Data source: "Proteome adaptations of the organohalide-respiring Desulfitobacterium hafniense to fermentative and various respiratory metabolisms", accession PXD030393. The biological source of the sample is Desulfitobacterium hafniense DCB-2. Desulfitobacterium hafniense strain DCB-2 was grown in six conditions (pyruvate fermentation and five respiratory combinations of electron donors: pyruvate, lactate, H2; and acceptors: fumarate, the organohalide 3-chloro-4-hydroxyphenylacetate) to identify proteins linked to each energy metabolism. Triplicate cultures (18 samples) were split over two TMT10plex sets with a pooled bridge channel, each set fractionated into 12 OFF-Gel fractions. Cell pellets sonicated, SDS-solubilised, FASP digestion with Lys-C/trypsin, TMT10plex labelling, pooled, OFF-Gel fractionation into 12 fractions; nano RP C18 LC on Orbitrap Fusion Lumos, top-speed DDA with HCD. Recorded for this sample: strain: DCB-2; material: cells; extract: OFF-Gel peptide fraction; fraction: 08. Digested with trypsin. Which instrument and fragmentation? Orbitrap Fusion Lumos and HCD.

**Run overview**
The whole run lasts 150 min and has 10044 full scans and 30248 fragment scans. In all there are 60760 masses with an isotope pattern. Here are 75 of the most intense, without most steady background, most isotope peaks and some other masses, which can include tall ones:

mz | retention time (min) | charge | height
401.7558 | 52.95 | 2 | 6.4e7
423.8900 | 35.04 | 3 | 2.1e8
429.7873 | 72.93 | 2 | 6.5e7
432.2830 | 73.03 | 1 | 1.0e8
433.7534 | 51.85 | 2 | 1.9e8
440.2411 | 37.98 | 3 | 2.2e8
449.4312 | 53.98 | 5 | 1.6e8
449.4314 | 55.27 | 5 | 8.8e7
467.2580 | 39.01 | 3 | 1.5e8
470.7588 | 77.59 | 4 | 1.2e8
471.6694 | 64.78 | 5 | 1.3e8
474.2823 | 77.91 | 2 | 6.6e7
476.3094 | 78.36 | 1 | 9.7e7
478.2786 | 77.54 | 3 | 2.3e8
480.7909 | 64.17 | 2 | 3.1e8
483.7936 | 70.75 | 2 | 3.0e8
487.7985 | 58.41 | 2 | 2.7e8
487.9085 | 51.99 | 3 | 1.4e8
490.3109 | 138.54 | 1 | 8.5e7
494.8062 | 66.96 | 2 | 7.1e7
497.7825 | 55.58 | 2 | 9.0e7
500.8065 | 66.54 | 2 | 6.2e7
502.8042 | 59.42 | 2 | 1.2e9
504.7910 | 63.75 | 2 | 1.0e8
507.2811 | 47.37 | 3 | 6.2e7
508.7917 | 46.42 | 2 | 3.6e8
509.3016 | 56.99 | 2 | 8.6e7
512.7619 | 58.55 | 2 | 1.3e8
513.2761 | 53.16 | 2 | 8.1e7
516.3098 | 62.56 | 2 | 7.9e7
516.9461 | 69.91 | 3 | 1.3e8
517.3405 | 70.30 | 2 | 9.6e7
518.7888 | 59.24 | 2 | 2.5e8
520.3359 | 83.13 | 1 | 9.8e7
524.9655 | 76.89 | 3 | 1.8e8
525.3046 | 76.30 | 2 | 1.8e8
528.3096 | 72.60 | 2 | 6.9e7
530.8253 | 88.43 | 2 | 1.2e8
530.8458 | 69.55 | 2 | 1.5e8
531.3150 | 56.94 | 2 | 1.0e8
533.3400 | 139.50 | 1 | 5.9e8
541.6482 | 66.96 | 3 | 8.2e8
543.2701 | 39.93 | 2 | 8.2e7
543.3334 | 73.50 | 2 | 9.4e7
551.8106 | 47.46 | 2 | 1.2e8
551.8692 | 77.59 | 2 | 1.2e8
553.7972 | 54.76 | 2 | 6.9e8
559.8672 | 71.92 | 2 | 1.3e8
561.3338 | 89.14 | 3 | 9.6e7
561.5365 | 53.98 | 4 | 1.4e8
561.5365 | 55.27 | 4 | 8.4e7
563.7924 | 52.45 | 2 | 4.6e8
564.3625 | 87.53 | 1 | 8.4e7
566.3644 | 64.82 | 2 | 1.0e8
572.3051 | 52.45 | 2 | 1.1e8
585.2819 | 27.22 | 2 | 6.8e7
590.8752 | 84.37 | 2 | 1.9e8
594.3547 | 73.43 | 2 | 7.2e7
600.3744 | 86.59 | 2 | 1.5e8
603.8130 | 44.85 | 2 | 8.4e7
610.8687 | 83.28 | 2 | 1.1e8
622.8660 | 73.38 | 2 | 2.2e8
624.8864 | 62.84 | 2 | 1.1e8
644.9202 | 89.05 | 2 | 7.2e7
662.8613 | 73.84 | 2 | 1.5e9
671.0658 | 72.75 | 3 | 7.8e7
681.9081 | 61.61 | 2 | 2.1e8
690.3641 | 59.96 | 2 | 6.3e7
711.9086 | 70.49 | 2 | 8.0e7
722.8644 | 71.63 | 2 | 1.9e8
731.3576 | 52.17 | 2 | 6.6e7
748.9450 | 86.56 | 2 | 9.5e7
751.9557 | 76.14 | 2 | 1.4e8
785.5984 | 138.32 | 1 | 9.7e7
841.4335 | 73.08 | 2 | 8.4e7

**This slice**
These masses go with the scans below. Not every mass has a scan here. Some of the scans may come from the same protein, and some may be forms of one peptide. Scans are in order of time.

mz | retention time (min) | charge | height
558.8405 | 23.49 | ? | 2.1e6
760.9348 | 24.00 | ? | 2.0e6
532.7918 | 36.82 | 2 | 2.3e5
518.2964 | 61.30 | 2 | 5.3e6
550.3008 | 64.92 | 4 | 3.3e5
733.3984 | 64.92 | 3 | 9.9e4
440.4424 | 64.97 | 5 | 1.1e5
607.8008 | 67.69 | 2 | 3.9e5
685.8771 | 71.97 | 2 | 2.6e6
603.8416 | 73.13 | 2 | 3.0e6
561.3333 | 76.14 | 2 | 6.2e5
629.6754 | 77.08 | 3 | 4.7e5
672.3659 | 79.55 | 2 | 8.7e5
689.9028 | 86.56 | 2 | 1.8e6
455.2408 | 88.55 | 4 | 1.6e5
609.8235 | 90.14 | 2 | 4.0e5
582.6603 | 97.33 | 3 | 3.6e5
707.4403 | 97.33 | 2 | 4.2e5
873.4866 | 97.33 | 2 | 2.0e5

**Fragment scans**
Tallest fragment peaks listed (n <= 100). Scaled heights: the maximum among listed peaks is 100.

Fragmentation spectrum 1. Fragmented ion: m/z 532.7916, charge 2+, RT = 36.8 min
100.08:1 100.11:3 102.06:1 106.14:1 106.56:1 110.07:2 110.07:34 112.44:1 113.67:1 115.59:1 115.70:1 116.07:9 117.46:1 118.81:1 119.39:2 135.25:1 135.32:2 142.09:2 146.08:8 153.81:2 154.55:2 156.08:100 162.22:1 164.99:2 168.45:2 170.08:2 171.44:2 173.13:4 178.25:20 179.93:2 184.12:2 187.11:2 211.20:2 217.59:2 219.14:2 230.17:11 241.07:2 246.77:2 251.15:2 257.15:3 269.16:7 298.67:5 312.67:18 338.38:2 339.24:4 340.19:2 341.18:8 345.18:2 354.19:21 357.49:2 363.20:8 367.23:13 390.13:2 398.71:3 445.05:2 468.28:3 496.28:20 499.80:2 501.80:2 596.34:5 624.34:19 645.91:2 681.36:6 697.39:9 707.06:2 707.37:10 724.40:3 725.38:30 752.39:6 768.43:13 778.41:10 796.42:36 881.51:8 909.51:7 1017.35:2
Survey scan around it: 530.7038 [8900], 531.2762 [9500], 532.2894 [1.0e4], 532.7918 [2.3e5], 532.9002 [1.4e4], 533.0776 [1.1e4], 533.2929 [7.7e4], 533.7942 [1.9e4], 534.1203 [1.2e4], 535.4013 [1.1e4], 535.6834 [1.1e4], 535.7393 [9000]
Shortlist: {"(tmt)-HEQTAIH": "near certain, 98%"}
From: Acetolactate synthase (Dhaf_2482, B8FU96)
Peak labels: 156.08 y1, 269.16 y2, 367.23 b1, 496.28 b2, 624.34 b3, 725.38 b4, 363.20 b4 2+, 796.42 b5, 398.71 b5 2+, 909.51 b6, 251.15 y2-H2O, 707.37 b4-H2O, 354.19 b4-H2O 2+, 778.41 b5-H2O, 339.24 a1, 468.28 a2, 596.34 a3, 697.39 a4, 768.43 a5, 881.51 a6, 102.06 immonium E, 110.07 immonium H, 230.17 intact tag

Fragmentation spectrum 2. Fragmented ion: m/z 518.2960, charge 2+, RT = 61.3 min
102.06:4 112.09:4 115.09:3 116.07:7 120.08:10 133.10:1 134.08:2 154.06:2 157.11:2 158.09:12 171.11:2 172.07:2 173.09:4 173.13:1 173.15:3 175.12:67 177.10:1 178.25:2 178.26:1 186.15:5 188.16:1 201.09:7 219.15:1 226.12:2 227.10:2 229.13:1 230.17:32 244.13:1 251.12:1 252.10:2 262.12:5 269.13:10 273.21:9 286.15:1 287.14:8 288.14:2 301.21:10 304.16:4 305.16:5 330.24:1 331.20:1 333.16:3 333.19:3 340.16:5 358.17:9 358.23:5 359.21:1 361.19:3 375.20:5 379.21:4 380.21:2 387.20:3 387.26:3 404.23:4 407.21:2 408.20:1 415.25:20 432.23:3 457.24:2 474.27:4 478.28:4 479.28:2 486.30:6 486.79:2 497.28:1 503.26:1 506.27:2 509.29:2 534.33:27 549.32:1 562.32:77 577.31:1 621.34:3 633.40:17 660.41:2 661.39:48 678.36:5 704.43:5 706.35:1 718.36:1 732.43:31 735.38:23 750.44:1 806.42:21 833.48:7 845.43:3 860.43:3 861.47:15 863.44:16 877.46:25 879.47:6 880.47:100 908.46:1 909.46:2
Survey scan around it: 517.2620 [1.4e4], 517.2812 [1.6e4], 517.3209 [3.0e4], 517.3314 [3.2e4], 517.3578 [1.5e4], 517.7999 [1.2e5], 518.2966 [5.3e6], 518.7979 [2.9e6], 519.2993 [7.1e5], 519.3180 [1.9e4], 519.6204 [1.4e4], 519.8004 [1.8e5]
Shortlist: {"(tmt)-AGGFVAER": "near certain, 99%"}
From: CoA-binding domain protein (Dhaf_3087, B8G049)
Peak labels: 175.12 y1, 304.16 y2, 375.20 y3, 474.27 y4, 621.34 y5, 678.36 y6, 735.38 y7, 301.21 b1, 358.23 b2, 415.25 b3, 562.32 b4, 661.39 b5, 732.43 b6, 861.47 b7, 157.11 y1-H2O, 158.09 y1-NH3, 286.15 y2-H2O, 287.14 y2-NH3, 358.17 y3-NH3, 457.24 y4-NH3, 718.36 y7-NH3, 273.21 a1, 330.24 a2, 387.26 a3, 534.33 a4, 633.40 a5, 704.43 a6, 833.48 a7, 509.29 precursor-H2O 2+, 171.11 int(VA), 173.09 int(AE-CO), 201.09 int(AE), 262.12 int(GGF), 361.19 int(GGFV), 102.06 immonium E, 112.09 immonium R-NH3, 120.08 immonium F, 230.17 intact tag

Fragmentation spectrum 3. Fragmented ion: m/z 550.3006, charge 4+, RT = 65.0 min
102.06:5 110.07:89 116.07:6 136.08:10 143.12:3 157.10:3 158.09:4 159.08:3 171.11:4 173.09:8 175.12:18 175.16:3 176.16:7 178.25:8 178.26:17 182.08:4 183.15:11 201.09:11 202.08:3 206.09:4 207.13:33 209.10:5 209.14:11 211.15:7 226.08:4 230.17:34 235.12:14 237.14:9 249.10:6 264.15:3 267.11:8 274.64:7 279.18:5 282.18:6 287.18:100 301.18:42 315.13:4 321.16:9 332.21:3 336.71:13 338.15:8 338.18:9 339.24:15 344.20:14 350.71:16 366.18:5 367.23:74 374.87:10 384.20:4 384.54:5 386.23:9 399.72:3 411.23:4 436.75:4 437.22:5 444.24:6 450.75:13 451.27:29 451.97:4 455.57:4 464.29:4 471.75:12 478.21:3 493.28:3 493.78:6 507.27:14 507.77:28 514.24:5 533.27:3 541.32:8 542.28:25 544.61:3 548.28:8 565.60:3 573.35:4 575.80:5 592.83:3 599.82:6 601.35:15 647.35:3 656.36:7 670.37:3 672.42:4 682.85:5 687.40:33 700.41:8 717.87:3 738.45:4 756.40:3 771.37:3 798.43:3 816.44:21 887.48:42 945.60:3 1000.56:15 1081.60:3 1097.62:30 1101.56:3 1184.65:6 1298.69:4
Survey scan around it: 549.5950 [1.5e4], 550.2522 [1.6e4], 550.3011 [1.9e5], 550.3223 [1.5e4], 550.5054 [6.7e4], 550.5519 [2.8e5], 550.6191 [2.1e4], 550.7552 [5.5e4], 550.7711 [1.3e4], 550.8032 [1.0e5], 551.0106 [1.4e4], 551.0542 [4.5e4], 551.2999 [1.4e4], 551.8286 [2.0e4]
Shortlist: {"(tmt)-HPHVAENSPLAEHVLYR": "near certain, 99%"}
From: GCN5-related N-acetyltransferase (Dhaf_3943, B8FSG9)
Peak labels: 175.12 y1, 338.18 y2, 451.27 y3, 687.40 y5, 344.20 y5 2+, 816.44 y6, 887.48 y7, 444.24 y7 2+, 1000.56 y8, 1097.62 y9, 1184.65 y10, 592.83 y10 2+, 1298.69 y11, 367.23 b1, 464.29 b2, 601.35 b3, 301.18 b3 2+, 700.41 b4, 350.71 b4 2+, 386.23 b5 2+, 450.75 b6 2+, 507.77 b7 2+, 1101.56 b8, 599.82 b9 2+, 656.36 b10 2+, 756.40 b12 2+, 158.09 y1-NH3, 321.16 y2-NH3, 670.37 y5-NH3, 798.43 y6-H2O, 399.72 y6-H2O 2+, 542.28 b8-H2O 2+, 647.35 b10-H2O 2+, 339.24 a1, 573.35 a3, 672.42 a4, 143.12 int(VA-CO), 171.11 int(VA), 173.09 int(AE-CO), 183.15 int(PL-CO), 201.09 int(AE), 202.08 int(NS), 207.13 int(PH-CO), 209.14 int(HV-CO), 211.15 int(PL), 235.12 int(PH), 237.14 int(HV), 249.10 int(EH-H2O), 267.11 int(EH), 282.18 int(PLA), 315.13 int(AEN), 338.15 int(AEH), 366.18 int(EHV), 411.23 int(PLAE), 437.22 int(HVAE), 102.06 immonium E, 110.07 immonium H, 136.08 immonium Y, 230.17 intact tag

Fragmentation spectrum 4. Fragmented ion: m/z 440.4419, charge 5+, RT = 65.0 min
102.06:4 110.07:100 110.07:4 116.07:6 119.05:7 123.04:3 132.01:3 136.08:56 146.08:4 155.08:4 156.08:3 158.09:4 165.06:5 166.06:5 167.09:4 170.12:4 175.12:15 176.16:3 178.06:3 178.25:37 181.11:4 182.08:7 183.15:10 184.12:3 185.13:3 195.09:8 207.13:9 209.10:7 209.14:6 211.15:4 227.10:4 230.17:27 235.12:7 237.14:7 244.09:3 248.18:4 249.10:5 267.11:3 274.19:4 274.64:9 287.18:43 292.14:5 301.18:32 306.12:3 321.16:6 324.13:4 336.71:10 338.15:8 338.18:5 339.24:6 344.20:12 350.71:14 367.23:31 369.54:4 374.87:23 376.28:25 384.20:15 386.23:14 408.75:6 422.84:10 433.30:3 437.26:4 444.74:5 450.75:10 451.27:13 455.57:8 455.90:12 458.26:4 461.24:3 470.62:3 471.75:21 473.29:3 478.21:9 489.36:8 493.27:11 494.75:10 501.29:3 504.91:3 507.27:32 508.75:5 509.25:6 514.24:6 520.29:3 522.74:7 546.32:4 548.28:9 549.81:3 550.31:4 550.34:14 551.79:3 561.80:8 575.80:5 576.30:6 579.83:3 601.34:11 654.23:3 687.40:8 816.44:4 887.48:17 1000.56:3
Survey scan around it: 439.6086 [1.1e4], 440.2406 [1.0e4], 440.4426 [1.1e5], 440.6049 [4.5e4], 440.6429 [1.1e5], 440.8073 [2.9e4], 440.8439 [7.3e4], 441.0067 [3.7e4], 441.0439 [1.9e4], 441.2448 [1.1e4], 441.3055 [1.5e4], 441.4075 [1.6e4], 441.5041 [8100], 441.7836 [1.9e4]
Same neutral mass as scan 3, at another charge and at about the same time. Shared peaks include that scan's y1, y2, y3, y5, y5 2+, y6, y7 and y8.
Shortlist: {"(tmt)-HPHVAENSPLAEHVLYR": "near certain, 99%"}
From: GCN5-related N-acetyltransferase (Dhaf_3943, B8FSG9)
Peak labels: 175.12 y1, 338.18 y2, 451.27 y3, 550.34 y4, 687.40 y5, 344.20 y5 2+, 816.44 y6, 887.48 y7, 1000.56 y8, 367.23 b1, 184.12 b1 2+, 601.34 b3, 301.18 b3 2+, 350.71 b4 2+, 386.23 b5 2+, 450.75 b6 2+, 158.09 y1-NH3, 321.16 y2-NH3, 339.24 a1, 338.15 int(AEH), 102.06 immonium E, 110.07 immonium H, 136.08 immonium Y, 230.17 intact tag

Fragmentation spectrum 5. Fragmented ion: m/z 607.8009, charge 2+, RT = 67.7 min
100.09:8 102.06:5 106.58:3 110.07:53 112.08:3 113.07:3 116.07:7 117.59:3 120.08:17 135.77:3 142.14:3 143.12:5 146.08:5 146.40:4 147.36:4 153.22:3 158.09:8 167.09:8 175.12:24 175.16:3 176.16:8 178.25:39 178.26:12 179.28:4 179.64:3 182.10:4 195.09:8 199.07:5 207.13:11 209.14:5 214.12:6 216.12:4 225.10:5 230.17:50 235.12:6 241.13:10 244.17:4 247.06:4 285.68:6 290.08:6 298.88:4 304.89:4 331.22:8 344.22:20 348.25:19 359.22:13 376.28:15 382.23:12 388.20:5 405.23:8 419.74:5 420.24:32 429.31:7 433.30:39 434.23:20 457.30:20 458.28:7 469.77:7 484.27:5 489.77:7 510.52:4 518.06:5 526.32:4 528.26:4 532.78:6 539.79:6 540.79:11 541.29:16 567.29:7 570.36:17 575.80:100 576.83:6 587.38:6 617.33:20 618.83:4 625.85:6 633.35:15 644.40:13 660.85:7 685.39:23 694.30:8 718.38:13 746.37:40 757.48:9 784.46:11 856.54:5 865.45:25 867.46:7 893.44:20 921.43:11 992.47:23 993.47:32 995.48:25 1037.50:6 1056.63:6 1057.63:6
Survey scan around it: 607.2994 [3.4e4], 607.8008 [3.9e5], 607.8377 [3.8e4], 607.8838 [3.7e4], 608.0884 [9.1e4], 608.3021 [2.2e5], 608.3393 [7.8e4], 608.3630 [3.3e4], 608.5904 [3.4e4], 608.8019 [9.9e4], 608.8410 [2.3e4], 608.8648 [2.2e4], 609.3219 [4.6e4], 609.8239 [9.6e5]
Shortlist: {"(tmt)-NIC(cam)EFM(ox)R": "likely, 75%", "another sequence or form": "long shot, 25%"}
From: ABC transporter related (Dhaf_4465, B8FVR6), if the peptide is right
Peak labels: 175.12 y1, 344.22 b1, 457.30 b2, 617.33 b3, 746.37 b4, 893.44 b5, 158.09 y1-NH3, 405.23 y3-CH4SO, 694.30 y5-CH4SO, 429.31 a2, 718.38 a4, 865.45 a5, 575.80 precursor-CH4SO 2+, 102.06 immonium E, 120.08 immonium F, 230.17 intact tag

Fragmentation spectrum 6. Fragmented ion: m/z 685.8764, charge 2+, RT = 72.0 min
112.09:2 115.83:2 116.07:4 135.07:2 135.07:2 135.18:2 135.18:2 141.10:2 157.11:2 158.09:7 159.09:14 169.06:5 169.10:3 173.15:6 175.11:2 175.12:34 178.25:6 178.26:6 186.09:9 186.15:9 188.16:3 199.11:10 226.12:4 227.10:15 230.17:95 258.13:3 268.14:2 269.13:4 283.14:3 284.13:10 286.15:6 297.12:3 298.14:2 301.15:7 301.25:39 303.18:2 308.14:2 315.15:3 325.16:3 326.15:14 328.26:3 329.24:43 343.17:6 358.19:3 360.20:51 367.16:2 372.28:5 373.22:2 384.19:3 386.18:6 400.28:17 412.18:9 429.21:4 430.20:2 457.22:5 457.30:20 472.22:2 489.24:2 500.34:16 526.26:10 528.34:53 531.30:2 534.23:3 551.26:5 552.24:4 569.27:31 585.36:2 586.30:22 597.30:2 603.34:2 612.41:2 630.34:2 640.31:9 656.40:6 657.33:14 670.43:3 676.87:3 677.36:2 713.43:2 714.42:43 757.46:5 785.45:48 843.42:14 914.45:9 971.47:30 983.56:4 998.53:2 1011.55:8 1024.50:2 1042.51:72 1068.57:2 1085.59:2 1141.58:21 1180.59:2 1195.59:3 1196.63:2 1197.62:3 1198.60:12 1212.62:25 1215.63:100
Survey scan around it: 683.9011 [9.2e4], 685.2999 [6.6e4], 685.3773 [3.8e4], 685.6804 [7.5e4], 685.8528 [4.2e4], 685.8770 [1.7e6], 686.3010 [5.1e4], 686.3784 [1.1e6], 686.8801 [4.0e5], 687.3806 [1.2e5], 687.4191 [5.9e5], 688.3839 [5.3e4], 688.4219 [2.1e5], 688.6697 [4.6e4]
Shortlist: {"(tmt)-VAGAWAPEGQR": "near certain, 99%"}
From: CoA-binding domain protein (Dhaf_3087, B8G049)
Peak labels: 175.12 y1, 303.18 y2, 360.20 y3, 489.24 y4, 586.30 y5, 657.33 y6, 843.42 y7, 914.45 y8, 971.47 y9, 1042.51 y10, 329.24 b1, 400.28 b2, 457.30 b3, 528.34 b4, 714.42 b5, 785.45 b6, 1011.55 b8, 1068.57 b9, 1196.63 b10, 157.11 y1-H2O, 158.09 y1-NH3, 286.15 y2-NH3, 343.17 y3-NH3, 472.22 y4-NH3, 569.27 y5-NH3, 640.31 y6-NH3, 1024.50 y10-H2O, 301.25 a1, 372.28 a2, 500.34 a4, 757.46 a6, 983.56 a8, 676.87 precursor-H2O 2+, 677.36 precursor-NH3 2+, 141.10 int(AP-CO), 169.10 int(AP), 186.09 int(GQ), 199.11 int(PE-CO), 227.10 int(PE), 258.13 int(AW), 284.13 int(PEG), 298.14 int(APE), 315.15 int(GAW), 386.18 int(AGAW), 412.18 int(PEGQ), 112.09 immonium R-NH3, 159.09 immonium W, 230.17 intact tag

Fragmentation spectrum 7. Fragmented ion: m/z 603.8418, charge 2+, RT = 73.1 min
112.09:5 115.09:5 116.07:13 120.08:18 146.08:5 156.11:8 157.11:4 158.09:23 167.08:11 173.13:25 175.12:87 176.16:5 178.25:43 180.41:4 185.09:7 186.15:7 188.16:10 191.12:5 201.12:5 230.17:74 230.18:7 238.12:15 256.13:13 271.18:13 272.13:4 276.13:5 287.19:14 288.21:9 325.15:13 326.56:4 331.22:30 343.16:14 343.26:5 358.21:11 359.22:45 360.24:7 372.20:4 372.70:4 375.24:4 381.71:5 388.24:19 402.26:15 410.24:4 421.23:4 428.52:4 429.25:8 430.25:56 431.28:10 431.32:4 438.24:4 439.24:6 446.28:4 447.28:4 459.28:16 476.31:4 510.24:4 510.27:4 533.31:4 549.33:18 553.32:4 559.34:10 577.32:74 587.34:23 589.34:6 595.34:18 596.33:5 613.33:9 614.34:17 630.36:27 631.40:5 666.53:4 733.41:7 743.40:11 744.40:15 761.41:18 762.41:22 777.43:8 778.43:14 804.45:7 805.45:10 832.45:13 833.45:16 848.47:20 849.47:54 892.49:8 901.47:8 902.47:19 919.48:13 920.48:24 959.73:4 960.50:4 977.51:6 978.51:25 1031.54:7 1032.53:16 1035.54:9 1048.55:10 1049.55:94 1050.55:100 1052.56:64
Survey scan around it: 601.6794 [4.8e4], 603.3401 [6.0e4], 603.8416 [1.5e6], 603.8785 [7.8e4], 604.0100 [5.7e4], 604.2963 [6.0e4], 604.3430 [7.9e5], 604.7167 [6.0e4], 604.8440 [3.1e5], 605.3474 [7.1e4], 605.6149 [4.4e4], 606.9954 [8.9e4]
Shortlist: {"(tmt)-EAFPSASIR": "near certain, 99%"}
From: ABC transporter related (Dhaf_4465, B8FVR6)
Peak labels: 175.12 y1, 288.21 y2, 375.24 y3, 446.28 y4, 533.31 y5, 630.36 y6, 777.43 y7, 848.47 y8, 359.22 b1, 430.25 b2, 577.32 b3, 761.41 b5, 832.45 b6, 919.48 b7, 157.11 y1-H2O, 158.09 y1-NH3, 271.18 y2-NH3, 358.21 y3-NH3, 429.25 y4-NH3, 613.33 y6-NH3, 743.40 b5-H2O, 901.47 b7-H2O, 331.22 a1, 402.26 a2, 549.33 a3, 733.41 a5, 804.45 a6, 238.12 int(PSA-H2O), 256.13 int(PSA), 343.16 int(PSAS), 112.09 immonium R-NH3, 120.08 immonium F, 230.17 intact tag

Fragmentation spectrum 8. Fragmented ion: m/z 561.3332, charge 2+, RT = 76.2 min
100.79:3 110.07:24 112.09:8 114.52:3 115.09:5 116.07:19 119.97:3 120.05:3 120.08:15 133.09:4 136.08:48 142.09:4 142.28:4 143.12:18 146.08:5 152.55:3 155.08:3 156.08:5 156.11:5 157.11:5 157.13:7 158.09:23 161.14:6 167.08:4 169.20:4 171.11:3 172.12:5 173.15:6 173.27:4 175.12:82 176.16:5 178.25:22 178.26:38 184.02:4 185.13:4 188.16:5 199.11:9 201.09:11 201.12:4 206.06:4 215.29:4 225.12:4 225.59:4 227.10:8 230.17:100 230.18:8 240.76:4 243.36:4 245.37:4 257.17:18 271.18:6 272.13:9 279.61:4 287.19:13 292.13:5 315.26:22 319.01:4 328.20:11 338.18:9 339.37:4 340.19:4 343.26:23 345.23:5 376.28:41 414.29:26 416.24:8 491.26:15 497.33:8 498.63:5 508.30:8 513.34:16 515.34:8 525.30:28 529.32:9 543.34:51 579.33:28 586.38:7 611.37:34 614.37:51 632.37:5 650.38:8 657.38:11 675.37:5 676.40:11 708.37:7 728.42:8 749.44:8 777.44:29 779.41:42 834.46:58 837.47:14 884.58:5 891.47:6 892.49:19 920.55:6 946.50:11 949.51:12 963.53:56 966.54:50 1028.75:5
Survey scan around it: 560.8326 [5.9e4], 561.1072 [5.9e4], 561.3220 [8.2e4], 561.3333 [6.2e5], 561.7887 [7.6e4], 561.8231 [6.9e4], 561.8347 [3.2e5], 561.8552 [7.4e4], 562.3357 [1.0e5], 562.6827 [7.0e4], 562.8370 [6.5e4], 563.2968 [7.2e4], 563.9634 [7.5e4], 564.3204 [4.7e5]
Shortlist: {"(tmt)-IAEAYGIR": "near certain, 99%"}
From: Acetolactate synthase (Dhaf_2482, B8FU96)
Peak labels: 175.12 y1, 345.23 y3, 579.33 y5, 708.37 y6, 779.41 y7, 343.26 b1, 414.29 b2, 543.34 b3, 614.37 b4, 777.44 b5, 834.46 b6, 157.11 y1-H2O, 158.09 y1-NH3, 271.18 y2-NH3, 328.20 y3-NH3, 491.26 y4-NH3, 315.26 a1, 515.34 a3, 586.38 a4, 749.44 a5, 272.13 int(AEA), 292.13 int(AYG), 112.09 immonium R-NH3, 136.08 immonium Y, 230.17 intact tag

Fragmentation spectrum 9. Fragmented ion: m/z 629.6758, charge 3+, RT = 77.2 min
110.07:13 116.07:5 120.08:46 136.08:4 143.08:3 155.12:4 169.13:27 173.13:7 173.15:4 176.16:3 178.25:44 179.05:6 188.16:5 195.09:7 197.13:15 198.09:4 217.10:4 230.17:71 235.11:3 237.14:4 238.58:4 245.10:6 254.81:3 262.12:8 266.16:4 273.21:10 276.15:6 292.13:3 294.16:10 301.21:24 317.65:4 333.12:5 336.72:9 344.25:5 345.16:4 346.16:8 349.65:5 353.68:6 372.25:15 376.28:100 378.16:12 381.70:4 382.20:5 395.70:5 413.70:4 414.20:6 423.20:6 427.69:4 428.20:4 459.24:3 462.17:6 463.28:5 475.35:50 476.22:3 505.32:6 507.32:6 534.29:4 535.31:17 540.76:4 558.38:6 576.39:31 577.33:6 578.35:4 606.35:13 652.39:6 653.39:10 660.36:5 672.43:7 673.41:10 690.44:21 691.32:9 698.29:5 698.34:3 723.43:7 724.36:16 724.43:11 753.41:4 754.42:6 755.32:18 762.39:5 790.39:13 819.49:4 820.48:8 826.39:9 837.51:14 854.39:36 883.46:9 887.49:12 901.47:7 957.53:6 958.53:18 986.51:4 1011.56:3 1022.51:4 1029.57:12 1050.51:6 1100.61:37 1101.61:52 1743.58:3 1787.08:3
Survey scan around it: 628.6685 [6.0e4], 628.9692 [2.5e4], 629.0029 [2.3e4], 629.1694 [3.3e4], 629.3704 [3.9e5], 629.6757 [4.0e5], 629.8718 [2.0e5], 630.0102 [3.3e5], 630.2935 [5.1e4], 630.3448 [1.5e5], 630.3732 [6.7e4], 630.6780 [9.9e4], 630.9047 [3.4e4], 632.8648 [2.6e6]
Shortlist: {"M(ox)GQEVHGVPVFNTVK(tmt)": "near certain, 99%"}
From: CoA-binding domain protein (Dhaf_3087, B8G049)
Peak labels: 376.28 y1, 475.35 y2, 576.39 y3, 690.44 y4, 837.51 y5, 333.12 b3, 462.17 b4, 698.29 b6, 349.65 b6 2+, 755.32 b7, 378.16 b7 2+, 854.39 b8, 427.69 b8 2+, 476.22 b9 2+, 1050.51 b10, 558.38 y3-H2O, 672.43 y4-H2O, 673.41 y4-NH3, 336.72 y4-H2O 2+, 819.49 y5-H2O, 820.48 y5-NH3, 691.32 b7-CH4SO, 790.39 b8-CH4SO, 986.51 b10-CH4SO, 826.39 a8, 1022.51 a10, 294.16 int(VHG), 414.20 int(GQEV), 423.20 int(EVHG), 110.07 immonium H, 120.08 immonium F, 230.17 intact tag, 428.20 b8 2+ iso1

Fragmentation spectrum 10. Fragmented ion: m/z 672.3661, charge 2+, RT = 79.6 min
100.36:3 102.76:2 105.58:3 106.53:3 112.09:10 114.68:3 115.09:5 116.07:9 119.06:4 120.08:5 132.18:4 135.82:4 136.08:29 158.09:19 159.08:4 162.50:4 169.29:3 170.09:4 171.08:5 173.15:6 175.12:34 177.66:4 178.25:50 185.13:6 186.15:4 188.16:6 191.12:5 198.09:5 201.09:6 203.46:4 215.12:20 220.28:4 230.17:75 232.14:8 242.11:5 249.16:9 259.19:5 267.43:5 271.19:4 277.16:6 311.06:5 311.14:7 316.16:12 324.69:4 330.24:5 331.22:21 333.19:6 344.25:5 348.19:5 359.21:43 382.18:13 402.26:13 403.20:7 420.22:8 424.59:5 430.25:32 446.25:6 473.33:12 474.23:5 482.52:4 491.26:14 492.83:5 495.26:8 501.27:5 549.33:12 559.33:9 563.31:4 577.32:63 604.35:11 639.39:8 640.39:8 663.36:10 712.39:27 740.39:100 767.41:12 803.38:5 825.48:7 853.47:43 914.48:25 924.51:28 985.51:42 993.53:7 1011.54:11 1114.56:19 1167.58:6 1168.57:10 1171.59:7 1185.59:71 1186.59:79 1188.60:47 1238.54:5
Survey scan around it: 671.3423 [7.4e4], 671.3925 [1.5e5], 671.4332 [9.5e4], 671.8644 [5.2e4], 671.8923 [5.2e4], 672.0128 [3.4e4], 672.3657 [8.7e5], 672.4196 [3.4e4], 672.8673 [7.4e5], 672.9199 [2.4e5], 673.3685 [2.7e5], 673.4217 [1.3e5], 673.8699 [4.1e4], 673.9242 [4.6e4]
Shortlist: {"(tmt)-EAFYIASTGR": "near certain, 99%"}
From: Acetolactate synthase (Dhaf_2482, B8FU96)
Peak labels: 175.12 y1, 232.14 y2, 333.19 y3, 420.22 y4, 491.26 y5, 604.35 y6, 767.41 y7, 914.48 y8, 985.51 y9, 359.21 b1, 430.25 b2, 577.32 b3, 740.39 b4, 853.47 b5, 924.51 b6, 1011.54 b7, 158.09 y1-NH3, 215.12 y2-NH3, 316.16 y3-NH3, 403.20 y4-NH3, 474.23 y5-NH3, 993.53 b7-H2O, 331.22 a1, 402.26 a2, 549.33 a3, 712.39 a4, 825.48 a5, 663.36 precursor-H2O 2+, 159.08 int(AS), 185.13 int(IA), 249.16 int(YI-CO), 277.16 int(YI), 311.14 int(FY), 348.19 int(YIA), 382.18 int(AFY), 495.26 int(AFYI), 112.09 immonium R-NH3, 120.08 immonium F, 136.08 immonium Y, 230.17 intact tag

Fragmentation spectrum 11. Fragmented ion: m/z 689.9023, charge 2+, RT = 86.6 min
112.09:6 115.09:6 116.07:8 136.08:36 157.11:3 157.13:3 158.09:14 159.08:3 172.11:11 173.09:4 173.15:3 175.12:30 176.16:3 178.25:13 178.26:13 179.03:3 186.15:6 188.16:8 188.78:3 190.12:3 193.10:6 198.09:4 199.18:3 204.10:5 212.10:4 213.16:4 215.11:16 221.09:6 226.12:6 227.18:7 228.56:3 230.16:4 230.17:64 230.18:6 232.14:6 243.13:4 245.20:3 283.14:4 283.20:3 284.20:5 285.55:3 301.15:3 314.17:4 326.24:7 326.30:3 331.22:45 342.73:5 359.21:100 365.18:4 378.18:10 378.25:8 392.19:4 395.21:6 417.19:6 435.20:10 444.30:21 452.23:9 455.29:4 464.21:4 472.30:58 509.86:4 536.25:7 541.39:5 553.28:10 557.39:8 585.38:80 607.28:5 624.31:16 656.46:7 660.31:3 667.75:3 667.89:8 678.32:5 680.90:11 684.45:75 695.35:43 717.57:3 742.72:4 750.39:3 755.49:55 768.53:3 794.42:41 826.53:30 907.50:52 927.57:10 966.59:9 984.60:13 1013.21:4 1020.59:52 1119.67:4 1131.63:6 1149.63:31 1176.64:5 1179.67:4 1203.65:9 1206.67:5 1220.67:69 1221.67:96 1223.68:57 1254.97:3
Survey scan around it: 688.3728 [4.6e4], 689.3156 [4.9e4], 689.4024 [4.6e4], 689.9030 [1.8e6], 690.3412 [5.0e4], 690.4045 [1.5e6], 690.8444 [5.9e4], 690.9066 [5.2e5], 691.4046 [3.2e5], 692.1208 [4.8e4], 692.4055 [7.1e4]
Shortlist: {"(tmt)-EILVAATGYGR": "near certain, 99%"}
From: CoA-substrate-specific enzyme activase (Dhaf_3911, B8FSD8)
Peak labels: 175.12 y1, 232.14 y2, 395.21 y3, 452.23 y4, 553.28 y5, 624.31 y6, 695.35 y7, 794.42 y8, 907.50 y9, 1020.59 y10, 359.21 b1, 472.30 b2, 585.38 b3, 684.45 b4, 755.49 b5, 826.53 b6, 927.57 b7, 984.60 b8, 157.11 y1-H2O, 158.09 y1-NH3, 215.11 y2-NH3, 378.18 y3-NH3, 435.20 y4-NH3, 536.25 y5-NH3, 607.28 y6-NH3, 678.32 y7-NH3, 966.59 b8-H2O, 331.22 a1, 444.30 a2, 557.39 a3, 656.46 a4, 680.90 precursor-H2O 2+, 159.08 int(TG), 173.09 int(AT), 193.10 int(GY-CO), 199.18 int(IL-CO), 213.16 int(LV), 221.09 int(GY), 227.18 int(IL), 284.20 int(LVA), 301.15 int(AATG), 326.24 int(ILV), 112.09 immonium R-NH3, 136.08 immonium Y, 230.17 intact tag

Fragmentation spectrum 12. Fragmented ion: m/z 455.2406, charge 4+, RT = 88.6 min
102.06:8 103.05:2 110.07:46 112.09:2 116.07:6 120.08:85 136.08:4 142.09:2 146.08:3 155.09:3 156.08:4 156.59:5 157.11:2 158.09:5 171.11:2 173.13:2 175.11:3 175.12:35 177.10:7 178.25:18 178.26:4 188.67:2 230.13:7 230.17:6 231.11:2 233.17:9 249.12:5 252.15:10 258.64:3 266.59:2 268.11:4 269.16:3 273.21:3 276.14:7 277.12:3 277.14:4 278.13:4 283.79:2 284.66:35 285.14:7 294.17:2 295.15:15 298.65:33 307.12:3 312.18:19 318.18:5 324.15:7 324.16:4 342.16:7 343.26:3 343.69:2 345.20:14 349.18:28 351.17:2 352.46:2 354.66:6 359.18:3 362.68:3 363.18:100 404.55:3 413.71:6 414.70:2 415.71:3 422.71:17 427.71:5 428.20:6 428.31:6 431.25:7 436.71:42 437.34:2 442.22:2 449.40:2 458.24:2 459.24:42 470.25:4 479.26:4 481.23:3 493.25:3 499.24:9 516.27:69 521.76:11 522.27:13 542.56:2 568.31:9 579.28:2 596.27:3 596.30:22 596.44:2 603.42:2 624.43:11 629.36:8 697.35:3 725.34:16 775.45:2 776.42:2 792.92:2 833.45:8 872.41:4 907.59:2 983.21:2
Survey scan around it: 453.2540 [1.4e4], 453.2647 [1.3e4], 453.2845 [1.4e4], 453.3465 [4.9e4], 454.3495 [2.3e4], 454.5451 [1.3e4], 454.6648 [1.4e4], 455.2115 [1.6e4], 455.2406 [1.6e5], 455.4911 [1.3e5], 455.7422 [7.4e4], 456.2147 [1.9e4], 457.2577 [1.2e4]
Shortlist: {"(tmt)-DNHEFIGFIGFHR": "near certain, 99%"}
From: GCN5-related N-acetyltransferase (Dhaf_3943, B8FSG9)
Peak labels: 175.12 y1, 312.18 y2, 156.59 y2 2+, 230.13 y3 2+, 516.27 y4, 258.64 y4 2+, 629.36 y5, 776.42 y6, 833.45 y7, 345.20 b1, 459.24 b2, 596.30 b3, 298.65 b3 2+, 725.34 b4, 363.18 b4 2+, 872.41 b5, 436.71 b5 2+, 493.25 b6 2+, 521.76 b7 2+, 157.11 y1-H2O, 158.09 y1-NH3, 294.17 y2-H2O, 295.15 y2-NH3, 499.24 y4-NH3, 579.28 b3-NH3, 354.66 b4-NH3 2+, 427.71 b5-H2O 2+, 428.20 b5-NH3 2+, 431.25 a2, 568.31 a3, 697.35 a4, 171.11 int(IG), 249.12 int(EF-CO), 277.12 int(EF), 285.14 int(FH), 318.18 int(FIG), 342.16 int(GFH), 102.06 immonium E, 110.07 immonium H, 112.09 immonium R-NH3, 120.08 immonium F, 230.17 intact tag, 522.27 b7 2+ iso1

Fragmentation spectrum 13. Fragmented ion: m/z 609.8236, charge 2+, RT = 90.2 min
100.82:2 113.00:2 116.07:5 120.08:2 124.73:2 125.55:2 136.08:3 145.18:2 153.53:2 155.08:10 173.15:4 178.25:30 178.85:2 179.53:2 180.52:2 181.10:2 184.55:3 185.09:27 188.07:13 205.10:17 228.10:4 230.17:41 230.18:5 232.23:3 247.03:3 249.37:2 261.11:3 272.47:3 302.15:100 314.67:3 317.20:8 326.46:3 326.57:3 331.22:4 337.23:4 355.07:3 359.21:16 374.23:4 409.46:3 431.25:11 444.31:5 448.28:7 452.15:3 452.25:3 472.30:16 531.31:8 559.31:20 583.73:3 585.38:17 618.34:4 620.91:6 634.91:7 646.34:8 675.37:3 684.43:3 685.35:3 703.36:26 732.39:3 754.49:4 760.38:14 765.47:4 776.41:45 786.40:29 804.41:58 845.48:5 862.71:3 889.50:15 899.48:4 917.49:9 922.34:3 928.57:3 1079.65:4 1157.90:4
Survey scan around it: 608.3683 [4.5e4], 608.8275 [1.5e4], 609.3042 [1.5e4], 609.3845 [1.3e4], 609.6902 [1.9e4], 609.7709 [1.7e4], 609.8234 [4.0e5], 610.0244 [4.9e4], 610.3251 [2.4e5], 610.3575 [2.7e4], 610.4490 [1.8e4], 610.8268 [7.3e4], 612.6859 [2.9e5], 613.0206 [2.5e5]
Shortlist: {"(tmt)-SGGQSGTIPW": "near certain, 99%"}
From: CoA-binding domain protein (Dhaf_3087, B8G049)
Peak labels: 205.10 y1, 302.15 y2, 317.20 b1, 374.23 b2, 431.25 b3, 559.31 b4, 646.34 b5, 703.36 b6, 804.41 b7, 917.49 b8, 685.35 b6-H2O, 786.40 b7-H2O, 899.48 b8-H2O, 531.31 a4, 618.34 a5, 675.37 a6, 776.41 a7, 889.50 a8, 230.17 intact tag

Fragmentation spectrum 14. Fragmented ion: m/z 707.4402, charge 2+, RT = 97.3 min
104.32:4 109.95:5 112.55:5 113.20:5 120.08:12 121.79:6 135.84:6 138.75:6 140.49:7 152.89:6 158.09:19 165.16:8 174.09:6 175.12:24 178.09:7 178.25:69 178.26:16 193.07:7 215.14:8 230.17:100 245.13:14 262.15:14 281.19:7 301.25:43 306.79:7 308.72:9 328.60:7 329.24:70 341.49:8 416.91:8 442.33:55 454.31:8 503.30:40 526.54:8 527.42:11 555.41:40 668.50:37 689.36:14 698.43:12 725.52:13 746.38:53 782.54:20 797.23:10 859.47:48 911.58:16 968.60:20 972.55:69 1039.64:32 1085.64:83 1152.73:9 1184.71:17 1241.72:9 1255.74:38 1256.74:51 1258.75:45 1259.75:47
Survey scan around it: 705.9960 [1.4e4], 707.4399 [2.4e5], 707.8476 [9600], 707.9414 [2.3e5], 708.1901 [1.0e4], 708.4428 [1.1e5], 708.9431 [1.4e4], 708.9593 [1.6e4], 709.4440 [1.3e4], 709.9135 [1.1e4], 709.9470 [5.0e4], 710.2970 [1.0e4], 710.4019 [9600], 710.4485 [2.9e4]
Shortlist: {"(tmt)-VILLGGEGALSR": "near certain, 99%"}
From: Putative cell wall binding repeat 2-containing protein (Dhaf_4506, B8FWK9)
Peak labels: 175.12 y1, 262.15 y2, 503.30 y5, 689.36 y7, 746.38 y8, 859.47 y9, 972.55 y10, 1085.64 y11, 329.24 b1, 442.33 b2, 555.41 b3, 668.50 b4, 725.52 b5, 782.54 b6, 911.58 b7, 968.60 b8, 1039.64 b9, 1152.73 b10, 158.09 y1-NH3, 245.13 y2-NH3, 301.25 a1, 527.42 a3, 698.43 precursor-H2O 2+, 230.17 intact tag

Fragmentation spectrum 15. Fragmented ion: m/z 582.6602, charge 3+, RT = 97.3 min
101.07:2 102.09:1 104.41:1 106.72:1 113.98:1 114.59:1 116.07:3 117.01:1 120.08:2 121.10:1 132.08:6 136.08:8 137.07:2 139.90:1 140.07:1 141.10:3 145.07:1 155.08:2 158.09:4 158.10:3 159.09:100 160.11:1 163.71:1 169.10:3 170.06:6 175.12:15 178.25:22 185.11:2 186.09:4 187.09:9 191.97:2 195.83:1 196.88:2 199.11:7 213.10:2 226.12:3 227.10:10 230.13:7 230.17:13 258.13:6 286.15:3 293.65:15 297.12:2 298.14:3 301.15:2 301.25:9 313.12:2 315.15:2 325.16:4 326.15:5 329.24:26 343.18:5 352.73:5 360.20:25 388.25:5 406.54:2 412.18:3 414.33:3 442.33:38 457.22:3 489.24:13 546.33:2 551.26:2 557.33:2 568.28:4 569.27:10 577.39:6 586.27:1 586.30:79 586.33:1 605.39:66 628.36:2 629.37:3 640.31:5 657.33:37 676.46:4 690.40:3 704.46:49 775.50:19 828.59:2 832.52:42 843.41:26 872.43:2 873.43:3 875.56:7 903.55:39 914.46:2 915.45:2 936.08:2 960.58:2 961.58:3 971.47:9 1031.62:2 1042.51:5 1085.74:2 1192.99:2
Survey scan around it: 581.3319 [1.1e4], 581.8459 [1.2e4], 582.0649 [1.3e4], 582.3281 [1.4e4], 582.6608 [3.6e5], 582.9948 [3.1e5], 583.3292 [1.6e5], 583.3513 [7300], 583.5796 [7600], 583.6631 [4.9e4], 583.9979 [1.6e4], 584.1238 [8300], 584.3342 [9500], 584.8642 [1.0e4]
Relative to scan 6, the neutral mass is about 375.22 Da heavier. The peaks in common include scan 6's y3, y4, y5, y6, y7, y8, y9 and y10. Shifted by that mass: that scan's b2 to 775.50 (b5 here), b3 to 832.52 (b6 here), b4 to 903.55 (b7 here).
Shortlist: {"(tmt)-VIYVAGAWAPEGQR": "near certain, 99%"}
From: CoA-binding domain protein (Dhaf_3087, B8G049)
Peak labels: 175.12 y1, 360.20 y3, 489.24 y4, 586.30 y5, 293.65 y5 2+, 657.33 y6, 843.41 y7, 914.46 y8, 971.47 y9, 1042.51 y10, 329.24 b1, 442.33 b2, 605.39 b3, 704.46 b4, 775.50 b5, 832.52 b6, 903.55 b7, 158.09 y1-NH3, 286.15 y2-NH3, 343.18 y3-NH3, 568.28 y5-H2O, 569.27 y5-NH3, 640.31 y6-NH3, 301.25 a1, 414.33 a2, 577.39 a3, 676.46 a4, 875.56 a7, 141.10 int(AP-CO), 169.10 int(AP), 186.09 int(GQ), 199.11 int(PE-CO), 227.10 int(PE), 230.13 int(AW-CO), 258.13 int(AW), 298.14 int(APE), 315.15 int(GAW), 412.18 int(PEGQ), 101.07 immonium Q, 136.08 immonium Y, 159.09 immonium W, 230.17 intact tag, 915.45 y8 iso1

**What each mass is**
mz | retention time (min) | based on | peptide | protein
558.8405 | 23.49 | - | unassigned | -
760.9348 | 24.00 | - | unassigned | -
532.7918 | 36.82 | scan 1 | (tmt)-HEQTAIH | Acetolactate synthase (B8FU96)
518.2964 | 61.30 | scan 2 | (tmt)-AGGFVAER | CoA-binding domain protein (B8G049)
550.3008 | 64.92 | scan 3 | (tmt)-HPHVAENSPLAEHVLYR | GCN5-related N-acetyltransferase (B8FSG9)
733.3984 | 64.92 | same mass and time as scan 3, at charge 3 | (tmt)-HPHVAENSPLAEHVLYR | GCN5-related N-acetyltransferase (B8FSG9)
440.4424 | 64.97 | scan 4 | (tmt)-HPHVAENSPLAEHVLYR | GCN5-related N-acetyltransferase (B8FSG9)
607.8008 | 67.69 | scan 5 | (tmt)-NIC(cam)EFM(ox)R (uncertain) | ABC transporter related (B8FVR6), if the peptide is right
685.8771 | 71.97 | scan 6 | (tmt)-VAGAWAPEGQR | CoA-binding domain protein (B8G049)
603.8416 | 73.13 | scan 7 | (tmt)-EAFPSASIR | ABC transporter related (B8FVR6)
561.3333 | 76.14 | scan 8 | (tmt)-IAEAYGIR | Acetolactate synthase (B8FU96)
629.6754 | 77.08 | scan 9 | M(ox)GQEVHGVPVFNTVK(tmt) | CoA-binding domain protein (B8G049)
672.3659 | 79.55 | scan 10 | (tmt)-EAFYIASTGR | Acetolactate synthase (B8FU96)
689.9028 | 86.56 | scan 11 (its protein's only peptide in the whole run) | (tmt)-EILVAATGYGR | CoA-substrate-specific enzyme activase (B8FSD8) (rests on one peptide)
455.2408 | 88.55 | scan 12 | (tmt)-DNHEFIGFIGFHR | GCN5-related N-acetyltransferase (B8FSG9)
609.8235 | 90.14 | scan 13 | (tmt)-SGGQSGTIPW | CoA-binding domain protein (B8G049)
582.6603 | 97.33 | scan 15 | (tmt)-VIYVAGAWAPEGQR | CoA-binding domain protein (B8G049)
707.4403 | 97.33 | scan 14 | (tmt)-VILLGGEGALSR | Putative cell wall binding repeat 2-containing protein (B8FWK9)
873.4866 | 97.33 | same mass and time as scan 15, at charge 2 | (tmt)-VIYVAGAWAPEGQR | CoA-binding domain protein (B8G049)

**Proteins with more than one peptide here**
- Scans 1, 8 and 10: 3 peptides of Acetolactate synthase (Dhaf_2482, B8FU96). These scans cover residues 56-62, 150-159 and 502-509 of its 561 residues.
- Scans 2, 6, 9, 13 and 15: 5 peptides of CoA-binding domain protein (Dhaf_3087, B8G049). These scans cover residues 44-58, 161-170, 239-252 and 277-284 of its 298 residues.
- Scans 3, 4 and 12: 2 peptides of GCN5-related N-acetyltransferase (Dhaf_3943, B8FSG9). These scans cover residues 68-80 and 155-171 of its 181 residues.